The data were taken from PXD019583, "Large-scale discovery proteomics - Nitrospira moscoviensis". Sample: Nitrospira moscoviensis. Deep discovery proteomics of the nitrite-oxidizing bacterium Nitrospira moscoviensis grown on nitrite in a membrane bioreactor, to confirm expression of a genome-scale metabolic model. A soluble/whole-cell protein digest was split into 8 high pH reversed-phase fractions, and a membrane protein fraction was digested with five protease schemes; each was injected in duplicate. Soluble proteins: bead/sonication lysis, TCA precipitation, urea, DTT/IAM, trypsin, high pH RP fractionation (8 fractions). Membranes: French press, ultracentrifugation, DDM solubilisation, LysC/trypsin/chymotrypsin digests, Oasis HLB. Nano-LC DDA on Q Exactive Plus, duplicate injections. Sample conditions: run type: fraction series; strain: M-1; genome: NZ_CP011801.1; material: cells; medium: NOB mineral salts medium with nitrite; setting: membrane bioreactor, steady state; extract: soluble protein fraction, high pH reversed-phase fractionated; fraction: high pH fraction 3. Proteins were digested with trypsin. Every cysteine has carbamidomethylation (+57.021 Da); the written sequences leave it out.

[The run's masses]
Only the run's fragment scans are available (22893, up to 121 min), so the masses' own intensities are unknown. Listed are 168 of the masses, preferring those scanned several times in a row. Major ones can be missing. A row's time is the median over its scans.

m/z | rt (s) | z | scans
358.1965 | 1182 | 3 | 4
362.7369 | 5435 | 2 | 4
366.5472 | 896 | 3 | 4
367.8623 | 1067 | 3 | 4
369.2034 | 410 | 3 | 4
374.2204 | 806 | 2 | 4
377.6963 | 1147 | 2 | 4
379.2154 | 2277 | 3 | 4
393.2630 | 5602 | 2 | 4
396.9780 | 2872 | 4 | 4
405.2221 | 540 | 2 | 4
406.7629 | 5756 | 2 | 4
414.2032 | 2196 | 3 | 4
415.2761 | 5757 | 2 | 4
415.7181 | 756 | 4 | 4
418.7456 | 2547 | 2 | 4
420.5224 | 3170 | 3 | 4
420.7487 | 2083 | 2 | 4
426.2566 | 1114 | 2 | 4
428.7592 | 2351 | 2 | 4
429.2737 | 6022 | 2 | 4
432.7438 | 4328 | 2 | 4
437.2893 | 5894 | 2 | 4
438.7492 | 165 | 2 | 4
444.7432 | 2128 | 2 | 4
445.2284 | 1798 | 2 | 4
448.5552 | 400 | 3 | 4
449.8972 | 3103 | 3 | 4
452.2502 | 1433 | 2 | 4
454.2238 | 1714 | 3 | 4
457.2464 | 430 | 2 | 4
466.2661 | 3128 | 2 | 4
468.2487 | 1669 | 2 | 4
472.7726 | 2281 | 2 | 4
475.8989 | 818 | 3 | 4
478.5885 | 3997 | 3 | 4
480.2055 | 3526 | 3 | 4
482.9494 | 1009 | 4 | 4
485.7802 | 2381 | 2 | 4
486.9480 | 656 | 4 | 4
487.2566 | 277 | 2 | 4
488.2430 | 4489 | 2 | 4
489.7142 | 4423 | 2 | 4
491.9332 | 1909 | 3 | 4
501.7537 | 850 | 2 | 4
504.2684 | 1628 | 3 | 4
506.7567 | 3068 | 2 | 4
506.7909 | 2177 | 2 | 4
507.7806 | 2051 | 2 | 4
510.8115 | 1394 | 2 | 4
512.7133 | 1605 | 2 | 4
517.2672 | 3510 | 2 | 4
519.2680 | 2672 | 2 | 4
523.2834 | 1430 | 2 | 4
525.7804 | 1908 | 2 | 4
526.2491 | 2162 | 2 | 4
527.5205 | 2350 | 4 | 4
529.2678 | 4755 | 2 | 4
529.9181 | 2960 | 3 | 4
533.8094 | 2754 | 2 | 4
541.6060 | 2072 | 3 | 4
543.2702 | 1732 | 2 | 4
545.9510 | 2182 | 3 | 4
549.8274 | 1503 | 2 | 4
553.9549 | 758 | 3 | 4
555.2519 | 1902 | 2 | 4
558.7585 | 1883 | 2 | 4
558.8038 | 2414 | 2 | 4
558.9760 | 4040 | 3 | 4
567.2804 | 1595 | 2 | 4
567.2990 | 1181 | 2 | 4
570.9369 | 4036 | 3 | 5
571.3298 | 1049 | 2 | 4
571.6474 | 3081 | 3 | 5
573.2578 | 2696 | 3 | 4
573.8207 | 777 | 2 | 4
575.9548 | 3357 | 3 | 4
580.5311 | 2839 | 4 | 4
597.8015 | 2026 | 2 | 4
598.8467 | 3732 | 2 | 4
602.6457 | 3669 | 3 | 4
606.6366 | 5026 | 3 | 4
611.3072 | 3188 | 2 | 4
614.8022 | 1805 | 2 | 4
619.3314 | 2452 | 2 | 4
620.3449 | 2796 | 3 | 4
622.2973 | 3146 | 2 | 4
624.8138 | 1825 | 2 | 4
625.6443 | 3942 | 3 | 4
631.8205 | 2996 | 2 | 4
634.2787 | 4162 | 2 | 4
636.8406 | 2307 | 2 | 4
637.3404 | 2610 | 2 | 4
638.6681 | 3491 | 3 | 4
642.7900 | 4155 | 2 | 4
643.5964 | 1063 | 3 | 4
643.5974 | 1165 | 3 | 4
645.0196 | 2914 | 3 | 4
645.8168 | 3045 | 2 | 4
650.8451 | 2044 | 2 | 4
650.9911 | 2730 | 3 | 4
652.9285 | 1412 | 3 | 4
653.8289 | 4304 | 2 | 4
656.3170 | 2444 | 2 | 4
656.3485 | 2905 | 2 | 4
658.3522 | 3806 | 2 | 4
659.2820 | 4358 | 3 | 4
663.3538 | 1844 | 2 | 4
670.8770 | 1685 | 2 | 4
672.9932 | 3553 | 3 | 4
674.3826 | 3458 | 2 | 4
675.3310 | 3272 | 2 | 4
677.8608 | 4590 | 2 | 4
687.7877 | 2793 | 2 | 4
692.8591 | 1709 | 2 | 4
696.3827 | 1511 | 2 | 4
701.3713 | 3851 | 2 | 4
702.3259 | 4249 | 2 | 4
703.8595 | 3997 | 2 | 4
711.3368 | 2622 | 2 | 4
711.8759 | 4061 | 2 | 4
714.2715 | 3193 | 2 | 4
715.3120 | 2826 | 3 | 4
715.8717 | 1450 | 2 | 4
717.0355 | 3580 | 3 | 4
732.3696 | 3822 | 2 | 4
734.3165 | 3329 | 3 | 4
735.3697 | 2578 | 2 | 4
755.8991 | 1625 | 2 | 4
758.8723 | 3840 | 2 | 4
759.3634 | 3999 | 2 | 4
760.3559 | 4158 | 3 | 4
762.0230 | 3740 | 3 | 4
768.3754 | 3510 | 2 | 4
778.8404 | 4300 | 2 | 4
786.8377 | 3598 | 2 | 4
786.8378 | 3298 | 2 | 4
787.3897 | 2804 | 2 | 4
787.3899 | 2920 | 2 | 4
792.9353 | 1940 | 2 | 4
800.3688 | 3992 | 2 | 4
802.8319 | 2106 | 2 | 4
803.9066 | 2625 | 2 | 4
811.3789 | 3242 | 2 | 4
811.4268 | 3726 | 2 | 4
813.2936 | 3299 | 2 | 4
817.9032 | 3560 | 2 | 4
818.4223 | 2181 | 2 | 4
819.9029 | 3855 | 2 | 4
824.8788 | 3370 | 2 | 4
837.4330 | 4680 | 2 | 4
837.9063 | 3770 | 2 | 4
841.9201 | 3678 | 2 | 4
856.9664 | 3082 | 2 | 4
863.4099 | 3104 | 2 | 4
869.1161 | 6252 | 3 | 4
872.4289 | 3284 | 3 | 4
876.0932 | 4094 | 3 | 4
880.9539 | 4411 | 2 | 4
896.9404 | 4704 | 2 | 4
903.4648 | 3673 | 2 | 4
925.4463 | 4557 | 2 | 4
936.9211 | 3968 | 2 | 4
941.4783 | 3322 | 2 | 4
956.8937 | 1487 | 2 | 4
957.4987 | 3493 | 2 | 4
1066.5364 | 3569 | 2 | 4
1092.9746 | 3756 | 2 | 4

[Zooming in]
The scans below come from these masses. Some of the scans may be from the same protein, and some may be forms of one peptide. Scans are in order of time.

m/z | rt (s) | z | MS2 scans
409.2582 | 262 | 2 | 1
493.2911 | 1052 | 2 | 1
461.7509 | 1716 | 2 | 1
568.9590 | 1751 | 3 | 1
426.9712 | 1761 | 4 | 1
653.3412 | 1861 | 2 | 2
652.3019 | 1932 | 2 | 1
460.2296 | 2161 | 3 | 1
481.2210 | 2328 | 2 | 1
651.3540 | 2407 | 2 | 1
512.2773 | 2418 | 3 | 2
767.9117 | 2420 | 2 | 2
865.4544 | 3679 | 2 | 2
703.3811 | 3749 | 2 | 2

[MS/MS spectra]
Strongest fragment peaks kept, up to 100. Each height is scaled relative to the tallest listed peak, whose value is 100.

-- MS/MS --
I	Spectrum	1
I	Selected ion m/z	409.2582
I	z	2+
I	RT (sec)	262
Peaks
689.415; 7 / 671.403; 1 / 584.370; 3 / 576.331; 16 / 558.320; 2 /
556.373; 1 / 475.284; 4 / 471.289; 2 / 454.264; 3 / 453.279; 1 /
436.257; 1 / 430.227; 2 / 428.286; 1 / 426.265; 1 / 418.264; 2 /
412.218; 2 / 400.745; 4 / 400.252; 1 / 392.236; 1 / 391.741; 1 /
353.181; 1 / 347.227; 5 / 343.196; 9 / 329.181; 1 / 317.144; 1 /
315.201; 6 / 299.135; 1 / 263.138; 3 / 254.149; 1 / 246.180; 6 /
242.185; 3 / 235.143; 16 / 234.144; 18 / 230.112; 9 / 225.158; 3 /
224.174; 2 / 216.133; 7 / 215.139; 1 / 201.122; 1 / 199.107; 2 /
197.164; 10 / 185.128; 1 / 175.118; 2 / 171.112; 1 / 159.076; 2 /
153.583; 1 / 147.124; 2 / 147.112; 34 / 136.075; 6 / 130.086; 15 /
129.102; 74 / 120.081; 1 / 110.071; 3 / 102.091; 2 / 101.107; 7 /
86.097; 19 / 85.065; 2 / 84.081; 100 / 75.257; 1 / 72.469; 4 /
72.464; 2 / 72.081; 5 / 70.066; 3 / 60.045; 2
Putative IDs:
* KLTGAISK (0.99)
Source protein: Protein RecA (recA, A0A0K2GE94)
Peak identities: 60.045 S immonium, 84.081 K-NH3 immonium, 86.097 L/I immonium, 101.107 a1, 129.102 y1-H2O, 130.086 y1-NH3, 147.112 y1, 201.122 y4-NH3²⁺, 216.133 y2-H2O, 224.174 b2-H2O, 225.158 b2-NH3, 230.112 TGA internal, 234.144 y2, 242.185 b2, 329.181 GAIS internal, 343.196 LTGA internal, 347.227 y3, 400.252 b4, 400.745 precursor-NH3²⁺, 418.264 y4, 453.279 b5-H2O, 454.264 b5-NH3, 471.289 b5, 475.284 y5, 558.320 y6-H2O, 576.331 y6, 584.370 b6, 671.403 b7, 689.415 y7

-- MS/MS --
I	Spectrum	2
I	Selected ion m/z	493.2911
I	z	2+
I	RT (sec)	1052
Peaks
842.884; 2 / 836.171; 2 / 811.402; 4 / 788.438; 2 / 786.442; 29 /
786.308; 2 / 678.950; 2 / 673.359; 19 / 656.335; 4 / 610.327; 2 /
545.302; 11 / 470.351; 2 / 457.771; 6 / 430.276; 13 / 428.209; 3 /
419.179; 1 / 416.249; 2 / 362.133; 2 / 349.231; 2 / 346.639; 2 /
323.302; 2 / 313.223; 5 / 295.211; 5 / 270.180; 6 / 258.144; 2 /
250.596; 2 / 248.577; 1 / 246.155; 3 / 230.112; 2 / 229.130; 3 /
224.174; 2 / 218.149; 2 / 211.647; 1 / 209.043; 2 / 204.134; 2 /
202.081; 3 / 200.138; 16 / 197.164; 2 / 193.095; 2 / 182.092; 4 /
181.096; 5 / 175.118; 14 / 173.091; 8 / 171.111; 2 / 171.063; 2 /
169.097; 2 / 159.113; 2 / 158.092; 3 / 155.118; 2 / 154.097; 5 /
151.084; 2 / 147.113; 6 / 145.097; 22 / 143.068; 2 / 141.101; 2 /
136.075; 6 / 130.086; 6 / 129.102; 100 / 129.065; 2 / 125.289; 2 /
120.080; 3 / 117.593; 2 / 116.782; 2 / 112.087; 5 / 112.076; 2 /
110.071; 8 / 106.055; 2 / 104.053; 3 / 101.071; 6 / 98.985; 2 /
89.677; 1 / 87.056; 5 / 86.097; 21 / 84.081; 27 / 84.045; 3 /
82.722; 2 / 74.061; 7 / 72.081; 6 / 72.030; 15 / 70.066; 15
Putative IDs:
* AKLQDAIAR (0.99)
Source protein: Band 7 domain-containing protein (NITMOv2_1147, A0A0K2G9F0)
Peak identities: 84.045 Q-NH3 immonium, 84.081 K-NH3 immonium, 86.097 L/I immonium, 101.071 Q immonium, 112.087 R-NH3 immonium, 158.092 y1-NH3, 175.118 y1, 200.138 b2, 229.130 y2-NH3, 246.155 y2, 295.211 b3-H2O, 313.223 b3, 428.209 LQDA internal, 430.276 y4, 457.771 y8²⁺, 545.302 y5, 656.335 y6-NH3, 673.359 y6, 786.442 y7

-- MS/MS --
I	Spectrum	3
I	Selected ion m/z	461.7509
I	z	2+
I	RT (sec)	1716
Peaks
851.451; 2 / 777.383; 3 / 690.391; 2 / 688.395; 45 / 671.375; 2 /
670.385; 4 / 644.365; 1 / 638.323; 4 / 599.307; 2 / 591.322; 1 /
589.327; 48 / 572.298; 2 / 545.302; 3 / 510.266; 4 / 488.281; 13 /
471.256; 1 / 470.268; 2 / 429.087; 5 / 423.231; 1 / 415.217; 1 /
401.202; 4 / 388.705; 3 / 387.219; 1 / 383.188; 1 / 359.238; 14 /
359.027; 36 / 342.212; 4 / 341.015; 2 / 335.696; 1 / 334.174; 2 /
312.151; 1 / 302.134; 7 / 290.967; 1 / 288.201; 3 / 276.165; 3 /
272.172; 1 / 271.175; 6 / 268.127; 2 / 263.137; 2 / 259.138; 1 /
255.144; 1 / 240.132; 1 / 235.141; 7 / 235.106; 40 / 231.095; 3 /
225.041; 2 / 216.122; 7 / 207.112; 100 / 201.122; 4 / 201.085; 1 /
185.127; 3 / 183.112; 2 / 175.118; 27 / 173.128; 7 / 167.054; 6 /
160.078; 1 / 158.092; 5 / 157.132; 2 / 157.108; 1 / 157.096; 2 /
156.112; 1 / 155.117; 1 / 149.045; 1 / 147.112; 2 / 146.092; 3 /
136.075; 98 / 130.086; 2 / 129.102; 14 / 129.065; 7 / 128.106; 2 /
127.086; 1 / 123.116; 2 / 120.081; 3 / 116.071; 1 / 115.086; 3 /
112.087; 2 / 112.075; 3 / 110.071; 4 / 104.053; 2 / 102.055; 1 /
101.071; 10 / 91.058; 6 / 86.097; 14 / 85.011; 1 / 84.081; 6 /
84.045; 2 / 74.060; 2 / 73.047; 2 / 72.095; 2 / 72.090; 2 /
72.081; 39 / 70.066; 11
Putative IDs:
* AYVTEAIR (0.99)
Source protein: hydroxymethylpyrimidine kinase (thiD, A0A0K2G988)
Peak identities: 72.081 V immonium, 74.060 T immonium, 84.045 E-H2O immonium, 86.097 L/I immonium, 102.055 E immonium, 112.087 R-NH3 immonium, 136.075 Y immonium, 157.108 y1-H2O, 157.132 AI-CO internal, 158.092 y1-NH3, 173.128 VT-CO internal, 175.118 y1, 183.112 VT-H2O internal, 185.127 AI internal, 201.085 EA internal, 201.122 VT internal, 207.112 a2, 231.095 TE internal, 235.106 b2, 235.141 YV-CO internal, 263.137 YV internal, 271.175 y2-NH3, 288.201 y2, 302.134 TEA internal, 334.174 b3, 335.696 y6-H2O²⁺, 342.212 y3-NH3, 359.238 y3, 401.202 VTEA internal, 415.217 TEAI internal, 470.268 y4-H2O, 471.256 y4-NH3, 488.281 y4, 572.298 y5-NH3, 589.327 y5, 670.385 y6-H2O, 671.375 y6-NH3, 688.395 y6, 851.451 y7

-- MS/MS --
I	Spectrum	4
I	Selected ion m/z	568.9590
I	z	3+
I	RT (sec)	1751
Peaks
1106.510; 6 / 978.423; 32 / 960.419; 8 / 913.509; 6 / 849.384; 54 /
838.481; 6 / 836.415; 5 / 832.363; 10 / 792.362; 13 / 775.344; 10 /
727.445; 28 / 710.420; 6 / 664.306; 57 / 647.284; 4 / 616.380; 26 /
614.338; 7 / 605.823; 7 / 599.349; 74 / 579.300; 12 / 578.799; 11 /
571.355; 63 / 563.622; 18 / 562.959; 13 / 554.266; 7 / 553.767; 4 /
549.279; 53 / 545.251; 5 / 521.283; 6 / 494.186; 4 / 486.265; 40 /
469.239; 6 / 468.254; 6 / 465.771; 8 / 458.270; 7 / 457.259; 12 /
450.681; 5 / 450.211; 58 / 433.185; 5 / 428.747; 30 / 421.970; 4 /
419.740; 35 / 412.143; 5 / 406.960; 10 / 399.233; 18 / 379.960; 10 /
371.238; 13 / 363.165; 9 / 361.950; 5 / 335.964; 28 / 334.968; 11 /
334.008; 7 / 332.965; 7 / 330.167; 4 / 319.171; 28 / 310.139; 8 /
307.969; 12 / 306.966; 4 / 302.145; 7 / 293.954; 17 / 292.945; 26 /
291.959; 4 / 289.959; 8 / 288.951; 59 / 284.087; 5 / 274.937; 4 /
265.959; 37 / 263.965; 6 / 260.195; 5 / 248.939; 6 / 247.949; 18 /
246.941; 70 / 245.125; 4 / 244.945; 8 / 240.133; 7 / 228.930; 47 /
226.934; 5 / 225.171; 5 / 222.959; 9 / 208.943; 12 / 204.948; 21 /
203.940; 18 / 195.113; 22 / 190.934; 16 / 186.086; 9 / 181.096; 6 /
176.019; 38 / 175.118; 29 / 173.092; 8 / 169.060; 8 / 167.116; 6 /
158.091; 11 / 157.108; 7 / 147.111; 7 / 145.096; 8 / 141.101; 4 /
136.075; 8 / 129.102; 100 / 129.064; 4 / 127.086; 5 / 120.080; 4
Putative IDs:
* RIESIKEGQDVMGSR (0.99)
Source protein: Protein RecA (recA, A0A0K2GE94)
Peak identities: 127.086 b2-NH3²⁺, 157.108 y1-H2O, 158.091 y1-NH3, 175.118 y1, 186.086 GQ internal, 245.125 y2-NH3, 302.145 y3-NH3, 319.171 y3, 330.167 IES internal, 371.238 a3, 399.233 b3, 419.740 b7-H2O²⁺, 428.747 b7²⁺, 433.185 y4-NH3, 450.211 y4, 457.259 b8²⁺, 458.270 a4, 468.254 b4-H2O, 469.239 b4-NH3, 486.265 b4, 521.283 b9²⁺, 545.251 y10-NH3²⁺, 549.279 y5, 553.767 y10²⁺, 562.959 precursor-H2O³⁺, 571.355 a5, 578.799 b10²⁺, 579.300 b10²⁺ isotope, 599.349 b5, 647.284 y6-NH3, 664.306 y6, 710.420 b6-NH3, 727.445 b6, 775.344 y7-NH3, 792.362 y7, 832.363 y8-NH3, 838.481 b7-H2O, 849.384 y8, 913.509 b8, 960.419 y9-H2O, 978.423 y9

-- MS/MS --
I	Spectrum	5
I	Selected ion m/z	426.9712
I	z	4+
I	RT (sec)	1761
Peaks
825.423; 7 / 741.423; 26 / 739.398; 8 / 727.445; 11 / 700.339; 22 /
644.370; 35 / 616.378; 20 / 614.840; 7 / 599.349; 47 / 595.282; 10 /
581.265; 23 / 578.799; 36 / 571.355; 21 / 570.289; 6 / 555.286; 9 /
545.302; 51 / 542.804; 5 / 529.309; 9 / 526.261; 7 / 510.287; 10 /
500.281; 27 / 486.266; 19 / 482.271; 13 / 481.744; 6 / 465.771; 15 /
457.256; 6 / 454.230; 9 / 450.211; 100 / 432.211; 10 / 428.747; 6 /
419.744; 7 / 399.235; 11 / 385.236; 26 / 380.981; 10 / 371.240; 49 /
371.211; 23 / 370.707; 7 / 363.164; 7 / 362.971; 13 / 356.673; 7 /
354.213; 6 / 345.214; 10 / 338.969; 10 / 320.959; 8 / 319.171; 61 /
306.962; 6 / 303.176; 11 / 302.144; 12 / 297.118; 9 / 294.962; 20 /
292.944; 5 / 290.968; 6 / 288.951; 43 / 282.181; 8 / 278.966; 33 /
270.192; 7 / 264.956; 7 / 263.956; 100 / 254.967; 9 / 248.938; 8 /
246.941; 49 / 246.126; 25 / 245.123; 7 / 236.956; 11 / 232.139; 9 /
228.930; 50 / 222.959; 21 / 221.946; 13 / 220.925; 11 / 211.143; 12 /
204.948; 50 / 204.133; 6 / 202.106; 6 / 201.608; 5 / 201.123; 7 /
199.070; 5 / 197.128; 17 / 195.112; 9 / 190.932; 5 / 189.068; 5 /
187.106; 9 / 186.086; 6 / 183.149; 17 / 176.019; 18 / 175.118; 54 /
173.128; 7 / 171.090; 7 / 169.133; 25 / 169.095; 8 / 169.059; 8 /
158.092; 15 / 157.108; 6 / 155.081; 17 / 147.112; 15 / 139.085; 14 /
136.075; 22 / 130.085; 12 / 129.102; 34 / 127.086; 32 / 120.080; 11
Same neutral mass as scan 4, at another charge and at about the same time. Shared peaks include that scan's b5, b6, b7²⁺, b8²⁺, b10²⁺, y1, y3 and y4.
Putative IDs:
* RIESIKEGQDVMGSR (0.99)
Source protein: Protein RecA (recA, A0A0K2GE94)
Peak identities: 127.086 b2-NH3²⁺, 157.108 y1-H2O, 158.092 y1-NH3, 175.118 y1, 245.123 y2-NH3, 270.192 b2, 302.144 y3-NH3, 319.171 y3, 371.240 a3, 399.235 b3, 419.744 b7-H2O²⁺, 428.747 b7²⁺, 450.211 y4, 457.256 b8²⁺, 486.266 b4, 570.289 b10-NH3²⁺, 571.355 a5, 578.799 b10²⁺, 599.349 b5, 727.445 b6

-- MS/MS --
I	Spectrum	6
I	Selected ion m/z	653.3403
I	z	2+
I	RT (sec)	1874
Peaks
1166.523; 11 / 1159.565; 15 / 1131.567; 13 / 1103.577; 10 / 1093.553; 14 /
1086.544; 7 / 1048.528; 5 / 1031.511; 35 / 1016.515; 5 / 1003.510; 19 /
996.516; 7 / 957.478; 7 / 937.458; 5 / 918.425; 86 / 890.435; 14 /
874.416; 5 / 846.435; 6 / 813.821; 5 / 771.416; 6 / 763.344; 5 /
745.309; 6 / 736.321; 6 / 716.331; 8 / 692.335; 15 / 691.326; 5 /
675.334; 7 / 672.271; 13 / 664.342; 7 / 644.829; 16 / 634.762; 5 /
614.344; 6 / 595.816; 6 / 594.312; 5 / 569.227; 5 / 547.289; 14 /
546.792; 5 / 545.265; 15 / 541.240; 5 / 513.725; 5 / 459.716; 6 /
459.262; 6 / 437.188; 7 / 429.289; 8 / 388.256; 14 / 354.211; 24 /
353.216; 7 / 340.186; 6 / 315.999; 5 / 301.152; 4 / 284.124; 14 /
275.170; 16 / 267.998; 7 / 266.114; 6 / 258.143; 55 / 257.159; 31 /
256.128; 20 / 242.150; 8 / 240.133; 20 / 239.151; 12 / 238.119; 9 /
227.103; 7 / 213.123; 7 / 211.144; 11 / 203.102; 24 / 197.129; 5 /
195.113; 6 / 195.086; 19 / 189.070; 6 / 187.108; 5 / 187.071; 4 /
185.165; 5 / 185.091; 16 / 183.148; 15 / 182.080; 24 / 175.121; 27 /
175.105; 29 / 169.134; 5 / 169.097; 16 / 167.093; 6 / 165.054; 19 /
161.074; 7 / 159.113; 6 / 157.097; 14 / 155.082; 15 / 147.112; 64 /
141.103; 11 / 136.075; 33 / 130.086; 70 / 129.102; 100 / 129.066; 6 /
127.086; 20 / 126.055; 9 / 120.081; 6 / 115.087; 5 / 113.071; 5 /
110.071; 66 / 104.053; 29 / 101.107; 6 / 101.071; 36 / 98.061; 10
Putative IDs:
* TTADRFPELQK (0.99)
Source protein: Divalent-cation tolerance protein CutA (Modular protein) (NITMOv2_4163, A0A0K2GHU8)
Peak identities: 101.071 Q immonium, 101.107 K immonium, 120.081 F immonium, 129.102 y1-H2O, 130.086 y1-NH3, 147.112 y1, 175.105 a2, 185.091 b2-H2O, 203.102 b2, 256.128 b3-H2O, 257.159 y2-H2O, 258.143 y2-NH3, 275.170 y2, 340.186 PEL internal, 388.256 y3, 459.262 y7²⁺, 459.716 b8²⁺, 545.265 b5, 614.344 y5, 644.829 precursor-NH3²⁺, 664.342 a6, 692.335 b6, 890.435 a8, 918.425 b8, 1003.510 a9, 1031.511 b9, 1086.544 y9-NH3, 1103.577 y9, 1131.567 a10, 1159.565 b10

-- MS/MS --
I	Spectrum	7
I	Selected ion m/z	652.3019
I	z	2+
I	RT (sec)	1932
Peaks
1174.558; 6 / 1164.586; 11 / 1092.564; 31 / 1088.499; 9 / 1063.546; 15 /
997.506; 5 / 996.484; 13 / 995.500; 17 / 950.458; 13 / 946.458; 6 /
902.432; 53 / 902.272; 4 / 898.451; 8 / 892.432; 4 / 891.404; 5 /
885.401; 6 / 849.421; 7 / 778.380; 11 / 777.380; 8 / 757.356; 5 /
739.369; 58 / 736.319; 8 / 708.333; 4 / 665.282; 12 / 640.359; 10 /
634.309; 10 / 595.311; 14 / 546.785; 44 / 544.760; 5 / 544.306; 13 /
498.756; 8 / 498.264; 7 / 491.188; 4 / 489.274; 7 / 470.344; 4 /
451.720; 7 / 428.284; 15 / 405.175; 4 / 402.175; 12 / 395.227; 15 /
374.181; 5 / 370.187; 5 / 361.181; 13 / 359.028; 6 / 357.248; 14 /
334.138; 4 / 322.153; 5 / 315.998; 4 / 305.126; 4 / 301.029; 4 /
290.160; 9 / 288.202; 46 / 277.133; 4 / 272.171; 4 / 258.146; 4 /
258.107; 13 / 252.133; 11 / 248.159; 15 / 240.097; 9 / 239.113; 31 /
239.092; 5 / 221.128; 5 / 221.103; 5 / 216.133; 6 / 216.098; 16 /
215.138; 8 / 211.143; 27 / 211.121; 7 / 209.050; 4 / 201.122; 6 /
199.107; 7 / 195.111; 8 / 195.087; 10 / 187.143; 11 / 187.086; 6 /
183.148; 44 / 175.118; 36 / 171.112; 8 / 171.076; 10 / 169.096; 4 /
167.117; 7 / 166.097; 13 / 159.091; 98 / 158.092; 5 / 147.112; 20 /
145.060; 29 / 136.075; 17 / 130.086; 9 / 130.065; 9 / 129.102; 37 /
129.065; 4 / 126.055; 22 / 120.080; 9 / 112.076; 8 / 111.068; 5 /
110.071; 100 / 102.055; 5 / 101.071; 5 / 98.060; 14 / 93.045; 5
Putative IDs:
* SGAWYSYKGER (0.99)
Source protein: Protein RecA (recA, A0A0K2GE94)
Peak identities: 102.055 E immonium, 136.075 Y immonium, 145.060 b2, 158.092 y1-NH3, 159.091 W immonium, 175.118 y1, 216.098 b3, 361.181 y3, 370.187 y6²⁺, 374.181 a4, 402.175 b4, 451.720 y7²⁺, 489.274 y4, 544.760 y8²⁺, 739.369 y6, 885.401 y7-NH3, 902.432 y7, 1088.499 y8
Probable co-eluting peptide: IPPPSGNPDAPLK (2+, m/z 651.85): 147.112 y1, 211.143 b2, 357.248 y3, 428.284 y4, 640.359 y6, 946.458 b10, 1092.564 y11

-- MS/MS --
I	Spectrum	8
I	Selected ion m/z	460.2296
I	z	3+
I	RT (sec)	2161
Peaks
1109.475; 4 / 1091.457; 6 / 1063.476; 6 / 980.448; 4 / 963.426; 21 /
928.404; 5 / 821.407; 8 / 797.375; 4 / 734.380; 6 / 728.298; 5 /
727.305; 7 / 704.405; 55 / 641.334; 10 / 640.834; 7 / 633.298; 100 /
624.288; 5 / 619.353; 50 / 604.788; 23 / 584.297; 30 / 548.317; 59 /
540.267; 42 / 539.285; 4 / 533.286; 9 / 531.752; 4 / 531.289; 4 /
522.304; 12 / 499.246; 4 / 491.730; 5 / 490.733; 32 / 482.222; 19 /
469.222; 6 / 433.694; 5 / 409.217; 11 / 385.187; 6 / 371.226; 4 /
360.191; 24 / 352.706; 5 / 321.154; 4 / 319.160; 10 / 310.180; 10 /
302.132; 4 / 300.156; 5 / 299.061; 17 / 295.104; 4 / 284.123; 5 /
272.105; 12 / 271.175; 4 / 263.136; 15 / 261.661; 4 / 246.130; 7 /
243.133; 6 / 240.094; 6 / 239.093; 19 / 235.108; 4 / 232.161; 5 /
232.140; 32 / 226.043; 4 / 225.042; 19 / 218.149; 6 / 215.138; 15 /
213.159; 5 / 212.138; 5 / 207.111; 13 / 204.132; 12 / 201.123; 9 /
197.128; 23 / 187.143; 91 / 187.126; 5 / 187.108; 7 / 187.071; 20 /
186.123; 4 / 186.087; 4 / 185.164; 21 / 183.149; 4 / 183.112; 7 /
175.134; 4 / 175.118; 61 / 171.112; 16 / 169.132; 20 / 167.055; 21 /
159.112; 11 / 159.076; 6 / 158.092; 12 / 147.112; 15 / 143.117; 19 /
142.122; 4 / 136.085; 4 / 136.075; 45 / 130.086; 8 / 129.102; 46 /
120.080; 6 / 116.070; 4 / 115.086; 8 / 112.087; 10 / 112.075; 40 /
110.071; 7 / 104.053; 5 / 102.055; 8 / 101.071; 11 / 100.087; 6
Putative IDs:
* LGEVPREEMYR (0.99)
Source protein: Phosphoribosylformylglycinamidine cyclo-ligase (purM, A0A0K2G9D1)
Peak identities: 102.055 E immonium, 104.053 M immonium, 112.087 R-NH3 immonium, 136.075 Y immonium, 143.117 a2, 158.092 y1-NH3, 171.112 b2, 175.118 y1, 300.156 b3, 321.154 y2-NH3, 433.694 y6-NH3²⁺, 469.222 y3, 482.222 y7-NH3²⁺, 490.733 y7²⁺, 531.752 y8-NH3²⁺, 540.267 y8²⁺, 604.788 y9²⁺, 624.288 y10-H2O²⁺, 633.298 y10²⁺, 727.305 y5, 963.426 y7-NH3
Probable co-eluting peptide: VSDPLAYR (2+, m/z 460.74): 187.108 b2, 302.132 b3, 409.217 y3, 522.304 y4, 619.353 y5, 734.380 y6

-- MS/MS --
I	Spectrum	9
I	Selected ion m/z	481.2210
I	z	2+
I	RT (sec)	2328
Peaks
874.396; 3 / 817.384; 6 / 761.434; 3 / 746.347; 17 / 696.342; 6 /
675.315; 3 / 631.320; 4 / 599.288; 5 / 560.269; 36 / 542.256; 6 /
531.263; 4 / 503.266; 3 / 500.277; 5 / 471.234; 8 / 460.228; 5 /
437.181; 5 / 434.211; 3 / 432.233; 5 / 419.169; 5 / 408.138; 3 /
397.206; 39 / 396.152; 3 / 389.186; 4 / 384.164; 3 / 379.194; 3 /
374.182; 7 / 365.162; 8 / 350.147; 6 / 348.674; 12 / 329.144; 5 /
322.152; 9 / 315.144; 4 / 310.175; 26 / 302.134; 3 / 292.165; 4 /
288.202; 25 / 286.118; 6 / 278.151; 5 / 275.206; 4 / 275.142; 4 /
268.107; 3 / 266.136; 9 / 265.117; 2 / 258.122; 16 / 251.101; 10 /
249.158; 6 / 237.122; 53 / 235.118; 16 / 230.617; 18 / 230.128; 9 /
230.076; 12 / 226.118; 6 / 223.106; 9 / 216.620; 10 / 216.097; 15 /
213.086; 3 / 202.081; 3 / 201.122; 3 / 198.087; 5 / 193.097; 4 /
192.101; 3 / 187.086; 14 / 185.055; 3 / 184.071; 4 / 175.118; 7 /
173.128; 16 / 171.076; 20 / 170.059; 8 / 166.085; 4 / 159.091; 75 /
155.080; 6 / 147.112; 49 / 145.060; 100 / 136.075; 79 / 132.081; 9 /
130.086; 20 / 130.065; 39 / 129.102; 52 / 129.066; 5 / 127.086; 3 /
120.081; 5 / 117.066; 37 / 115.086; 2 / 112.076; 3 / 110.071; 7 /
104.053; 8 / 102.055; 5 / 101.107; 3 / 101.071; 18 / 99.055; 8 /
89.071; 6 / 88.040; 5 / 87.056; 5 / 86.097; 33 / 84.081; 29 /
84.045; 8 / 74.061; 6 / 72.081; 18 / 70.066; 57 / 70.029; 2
Relative to scan 7, this peptide measures about 342.16 Da lighter. The peaks in common include scan 7's b2 and b3. Shifted by that mass: that scan's y4 to 147.112 (y1 here), y6 to 397.206 (y3 here), y7 to 560.269 (y4 here), y8 to 746.347 (y5 here).
Putative IDs:
* SGAWYSYK (0.99)
Source protein: Protein RecA (recA, A0A0K2GE94)
Peak identities: 84.081 K-NH3 immonium, 101.071 GA-CO internal, 101.107 K immonium, 117.066 a2, 129.066 GA internal, 129.102 y1-H2O, 130.086 y1-NH3, 136.075 Y immonium, 145.060 b2, 147.112 y1, 159.091 W immonium, 198.087 b3-H2O, 216.097 b3, 223.106 YS-CO internal, 230.128 AW-CO internal, 251.101 YS internal, 258.122 AW internal, 292.165 y2-H2O, 310.175 y2, 315.144 GAW internal, 322.152 WY-CO internal, 350.147 WY internal, 365.162 y5-NH3²⁺, 379.194 y3-H2O, 384.164 b4-H2O, 397.206 y3, 419.169 WYS-H2O internal, 437.181 WYS internal, 542.256 y4-H2O, 560.269 y4, 746.347 y5, 817.384 y6

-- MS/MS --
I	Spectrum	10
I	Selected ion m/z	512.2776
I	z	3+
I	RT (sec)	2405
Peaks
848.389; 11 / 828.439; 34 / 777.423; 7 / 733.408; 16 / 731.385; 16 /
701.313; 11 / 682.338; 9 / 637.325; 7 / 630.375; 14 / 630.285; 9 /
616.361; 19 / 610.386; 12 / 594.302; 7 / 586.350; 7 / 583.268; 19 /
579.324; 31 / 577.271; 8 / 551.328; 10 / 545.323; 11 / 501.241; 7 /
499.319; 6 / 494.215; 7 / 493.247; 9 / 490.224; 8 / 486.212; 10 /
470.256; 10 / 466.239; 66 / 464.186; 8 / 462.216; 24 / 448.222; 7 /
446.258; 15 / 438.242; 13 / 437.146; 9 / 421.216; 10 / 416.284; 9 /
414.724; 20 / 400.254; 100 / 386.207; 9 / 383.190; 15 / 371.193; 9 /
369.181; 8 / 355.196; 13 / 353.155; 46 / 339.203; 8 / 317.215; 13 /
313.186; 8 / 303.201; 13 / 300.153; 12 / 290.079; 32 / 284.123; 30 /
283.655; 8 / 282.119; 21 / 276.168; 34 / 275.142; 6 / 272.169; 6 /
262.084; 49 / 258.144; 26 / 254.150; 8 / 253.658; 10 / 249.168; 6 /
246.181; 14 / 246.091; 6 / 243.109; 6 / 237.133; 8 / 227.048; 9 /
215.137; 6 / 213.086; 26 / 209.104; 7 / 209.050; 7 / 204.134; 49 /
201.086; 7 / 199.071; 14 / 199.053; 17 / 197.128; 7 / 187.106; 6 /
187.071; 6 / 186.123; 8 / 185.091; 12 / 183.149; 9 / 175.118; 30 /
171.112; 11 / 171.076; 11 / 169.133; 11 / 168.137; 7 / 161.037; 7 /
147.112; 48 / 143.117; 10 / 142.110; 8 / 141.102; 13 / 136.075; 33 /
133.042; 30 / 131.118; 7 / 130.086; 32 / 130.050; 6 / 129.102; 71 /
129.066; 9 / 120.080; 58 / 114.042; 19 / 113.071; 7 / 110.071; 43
Putative IDs:
* SGHALLQPDAVEAVK (0.99)
Source protein: hydroxymethylpyrimidine kinase (thiD, A0A0K2G988)
Peak identities: 110.071 H immonium, 129.102 y1-H2O, 130.086 y1-NH3, 147.112 y1, 246.181 y2, 282.119 b3, 284.123 PDA internal, 300.153 AVE internal, 317.215 y3, 339.203 LQP internal, 353.155 b4, 371.193 AVEA internal, 383.190 PDAV internal, 414.724 y8²⁺, 438.242 a5, 446.258 y4, 448.222 b5-H2O, 466.239 b5, 545.323 y5, 551.328 a6, 579.324 b6, 583.268 PDAVEA internal, 616.361 y6, 731.385 y7, 828.439 y8
Probable co-eluting peptide: TAVKPILLAEDNPR (3+, m/z 512.96): 175.118 y1, 272.169 y2, 400.254 b4, 501.241 y4, 610.386 b6, 701.313 y6

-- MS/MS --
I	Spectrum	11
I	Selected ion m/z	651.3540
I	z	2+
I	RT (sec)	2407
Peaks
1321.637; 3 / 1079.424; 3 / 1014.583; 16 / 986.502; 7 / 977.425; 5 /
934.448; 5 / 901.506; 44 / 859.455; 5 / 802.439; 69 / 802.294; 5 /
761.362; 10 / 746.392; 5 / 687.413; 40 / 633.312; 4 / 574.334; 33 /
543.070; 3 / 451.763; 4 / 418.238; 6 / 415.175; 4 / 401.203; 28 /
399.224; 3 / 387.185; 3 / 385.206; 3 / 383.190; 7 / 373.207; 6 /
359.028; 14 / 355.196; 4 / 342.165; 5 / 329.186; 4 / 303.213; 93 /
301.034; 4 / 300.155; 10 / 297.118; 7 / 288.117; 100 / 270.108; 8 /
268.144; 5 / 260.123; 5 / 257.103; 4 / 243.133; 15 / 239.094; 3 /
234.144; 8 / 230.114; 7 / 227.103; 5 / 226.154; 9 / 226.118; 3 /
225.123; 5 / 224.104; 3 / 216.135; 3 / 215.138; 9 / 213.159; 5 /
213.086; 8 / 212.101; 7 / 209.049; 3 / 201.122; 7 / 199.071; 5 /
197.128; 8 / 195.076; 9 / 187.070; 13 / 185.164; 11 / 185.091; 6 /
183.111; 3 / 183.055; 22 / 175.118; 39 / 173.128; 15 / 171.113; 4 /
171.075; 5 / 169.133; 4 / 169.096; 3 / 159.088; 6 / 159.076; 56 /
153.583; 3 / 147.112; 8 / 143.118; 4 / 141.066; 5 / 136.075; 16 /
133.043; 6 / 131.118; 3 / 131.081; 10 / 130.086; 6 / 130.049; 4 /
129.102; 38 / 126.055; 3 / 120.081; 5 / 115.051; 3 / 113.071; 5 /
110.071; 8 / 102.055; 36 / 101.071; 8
Putative IDs:
* TGELVDLGVDKR (0.99)
Source protein: Protein RecA (recA, A0A0K2GE94)
Peak identities: 102.055 E immonium, 131.081 a2, 141.066 b2-H2O, 143.118 LG-CO internal, 159.076 b2, 171.113 LG internal, 175.118 y1, 185.164 LV-CO internal, 187.070 GE internal, 213.159 LV internal, 215.138 EL-CO internal, 225.123 EL-H2O internal, 243.133 EL internal, 260.123 a3, 270.108 b3-H2O, 288.117 b3, 300.155 GEL internal, 303.213 y2, 373.207 a4, 383.190 b4-H2O, 385.206 VDLG internal, 399.224 GELV internal, 401.203 b4, 418.238 y3, 574.334 y5, 687.413 y6, 802.439 y7, 901.506 y8, 1014.583 y9

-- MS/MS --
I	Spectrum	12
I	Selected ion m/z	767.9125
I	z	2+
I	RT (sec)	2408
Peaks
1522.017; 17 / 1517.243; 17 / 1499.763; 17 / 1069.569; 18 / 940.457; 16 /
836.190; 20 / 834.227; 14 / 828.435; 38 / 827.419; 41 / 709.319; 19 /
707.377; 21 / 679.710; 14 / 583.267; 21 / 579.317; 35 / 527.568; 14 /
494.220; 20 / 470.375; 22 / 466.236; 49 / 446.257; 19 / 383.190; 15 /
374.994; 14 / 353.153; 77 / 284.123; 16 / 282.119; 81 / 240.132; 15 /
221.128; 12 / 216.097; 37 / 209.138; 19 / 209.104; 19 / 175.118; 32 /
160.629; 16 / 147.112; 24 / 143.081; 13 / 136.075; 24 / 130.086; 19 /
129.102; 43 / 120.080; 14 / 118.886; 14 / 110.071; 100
The same neutral mass as scan 10, at another charge and at about the same time. Recurring here: scan 10's b3, b4, b5, b6, y1, y4 and y8.
Putative IDs:
* SGHALLQPDAVEAVK (0.99)
Source protein: hydroxymethylpyrimidine kinase (thiD, A0A0K2G988)
Peak identities: 110.071 H immonium, 129.102 y1-H2O, 130.086 y1-NH3, 147.112 y1, 282.119 b3, 284.123 PDA internal, 353.153 b4, 383.190 PDAV internal, 446.257 y4, 466.236 b5, 579.317 b6, 583.267 PDAVEA internal, 707.377 b7, 828.435 y8, 1069.569 y10

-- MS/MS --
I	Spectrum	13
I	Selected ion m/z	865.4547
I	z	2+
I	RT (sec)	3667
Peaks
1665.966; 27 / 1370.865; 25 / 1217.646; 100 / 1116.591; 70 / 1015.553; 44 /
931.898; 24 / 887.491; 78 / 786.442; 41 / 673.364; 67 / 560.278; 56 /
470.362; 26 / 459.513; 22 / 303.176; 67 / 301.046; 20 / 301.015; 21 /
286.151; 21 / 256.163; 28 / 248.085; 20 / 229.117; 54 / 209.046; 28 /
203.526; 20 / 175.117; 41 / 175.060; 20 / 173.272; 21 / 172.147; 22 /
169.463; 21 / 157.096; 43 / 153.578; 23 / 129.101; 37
Putative IDs:
* GVVEQTTQTIIQEQR (0.99)
Source protein: Band 7 domain-containing protein (NITMOv2_1147, A0A0K2G9F0)
Peak identities: 129.101 a2, 157.096 b2, 175.117 y1, 229.117 VE internal, 256.163 b3, 286.151 y2-NH3, 303.176 y2, 560.278 y4, 673.364 y5, 786.442 y6, 887.491 y7, 1015.553 y8, 1116.591 y9, 1217.646 y10

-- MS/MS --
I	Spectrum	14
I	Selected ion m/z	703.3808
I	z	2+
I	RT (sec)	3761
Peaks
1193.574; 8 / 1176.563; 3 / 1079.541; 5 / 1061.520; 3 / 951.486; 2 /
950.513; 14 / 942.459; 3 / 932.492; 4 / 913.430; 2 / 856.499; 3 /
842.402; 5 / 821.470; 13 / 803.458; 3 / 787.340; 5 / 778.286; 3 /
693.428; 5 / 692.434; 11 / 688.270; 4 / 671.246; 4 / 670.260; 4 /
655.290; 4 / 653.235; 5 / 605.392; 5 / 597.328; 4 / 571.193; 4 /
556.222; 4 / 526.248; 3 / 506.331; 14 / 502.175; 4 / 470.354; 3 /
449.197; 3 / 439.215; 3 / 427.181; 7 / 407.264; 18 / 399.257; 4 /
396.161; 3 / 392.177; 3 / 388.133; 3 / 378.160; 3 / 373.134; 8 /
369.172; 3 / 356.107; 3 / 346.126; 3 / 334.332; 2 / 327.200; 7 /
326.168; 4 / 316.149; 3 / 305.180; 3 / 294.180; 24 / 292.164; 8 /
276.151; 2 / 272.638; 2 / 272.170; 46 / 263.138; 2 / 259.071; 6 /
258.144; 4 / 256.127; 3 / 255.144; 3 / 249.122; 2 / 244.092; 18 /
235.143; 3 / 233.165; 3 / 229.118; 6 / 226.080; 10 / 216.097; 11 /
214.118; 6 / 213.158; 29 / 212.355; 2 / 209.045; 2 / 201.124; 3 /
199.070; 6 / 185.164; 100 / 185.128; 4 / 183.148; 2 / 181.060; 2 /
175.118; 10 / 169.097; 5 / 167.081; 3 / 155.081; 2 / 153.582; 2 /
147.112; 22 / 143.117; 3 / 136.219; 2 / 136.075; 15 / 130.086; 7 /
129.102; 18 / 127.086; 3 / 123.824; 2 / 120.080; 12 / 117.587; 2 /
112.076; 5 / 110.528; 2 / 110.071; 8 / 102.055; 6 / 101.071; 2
Putative IDs:
* LVNEEESVVLFK (0.99)
Source protein: Divalent-cation tolerance protein CutA (Modular protein) (NITMOv2_4163, A0A0K2GHU8)
Peak identities: 102.055 E immonium, 120.080 F immonium, 129.102 y1-H2O, 130.086 y1-NH3, 147.112 y1, 185.164 a2, 213.158 b2, 214.118 VN internal, 216.097 NE-CO internal, 226.080 NE-H2O internal, 244.092 NE internal, 294.180 y2, 316.149 ESV internal, 327.200 b3, 373.134 NEE internal, 388.133 EEE internal, 399.257 SVVL internal, 407.264 y3, 439.215 b4-NH3, 502.175 NEEE internal, 506.331 y4, 605.392 y5, 692.434 y6, 803.458 y7-H2O, 821.470 y7, 950.513 y8, 1176.563 y10-NH3

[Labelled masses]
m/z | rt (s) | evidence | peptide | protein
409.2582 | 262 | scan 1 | KLTGAISK | recA
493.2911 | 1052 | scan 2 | AKLQDAIAR | Band 7 domain-containing protein (A0A0K2G9F0)
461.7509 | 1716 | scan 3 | AYVTEAIR | thiD
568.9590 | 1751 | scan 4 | RIESIKEGQDVMGSR | recA
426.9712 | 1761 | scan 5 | RIESIKEGQDVMGSR | recA
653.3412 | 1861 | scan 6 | TTADRFPELQK | Divalent-cation tolerance protein CutA (Modular protein) (A0A0K2GHU8)
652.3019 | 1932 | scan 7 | SGAWYSYKGER | recA
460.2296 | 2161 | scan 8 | LGEVPREEMYR | purM
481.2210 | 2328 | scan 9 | SGAWYSYK | recA
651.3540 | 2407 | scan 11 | TGELVDLGVDKR | recA
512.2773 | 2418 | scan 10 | SGHALLQPDAVEAVK | thiD
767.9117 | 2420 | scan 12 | SGHALLQPDAVEAVK | thiD
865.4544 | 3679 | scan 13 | GVVEQTTQTIIQEQR | Band 7 domain-containing protein (A0A0K2G9F0)
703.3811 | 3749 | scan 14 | LVNEEESVVLFK | Divalent-cation tolerance protein CutA (Modular protein) (A0A0K2GHU8)

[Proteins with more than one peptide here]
- Scans 1, 4, 5, 7, 9 and 11: 5 peptides of Protein RecA (recA, A0A0K2GE94). These scans cover residues 179-186, 229-243, 273-284 and 289-299 of its 357 residues.
- Scans 2 and 13: 2 peptides of Band 7 domain-containing protein (NITMOv2_1147, A0A0K2G9F0). These scans cover residues 148-156 and 185-199 of its 278 residues.
- Scans 3, 10 and 12: 2 peptides of hydroxymethylpyrimidine kinase (thiD, A0A0K2G988). These scans cover residues 114-128 and 239-246 of its 266 residues.
- Scans 6 and 14: 2 peptides of Divalent-cation tolerance protein CutA (Modular protein) (NITMOv2_4163, A0A0K2GHU8). These scans cover residues 80-102 of its 140 residues.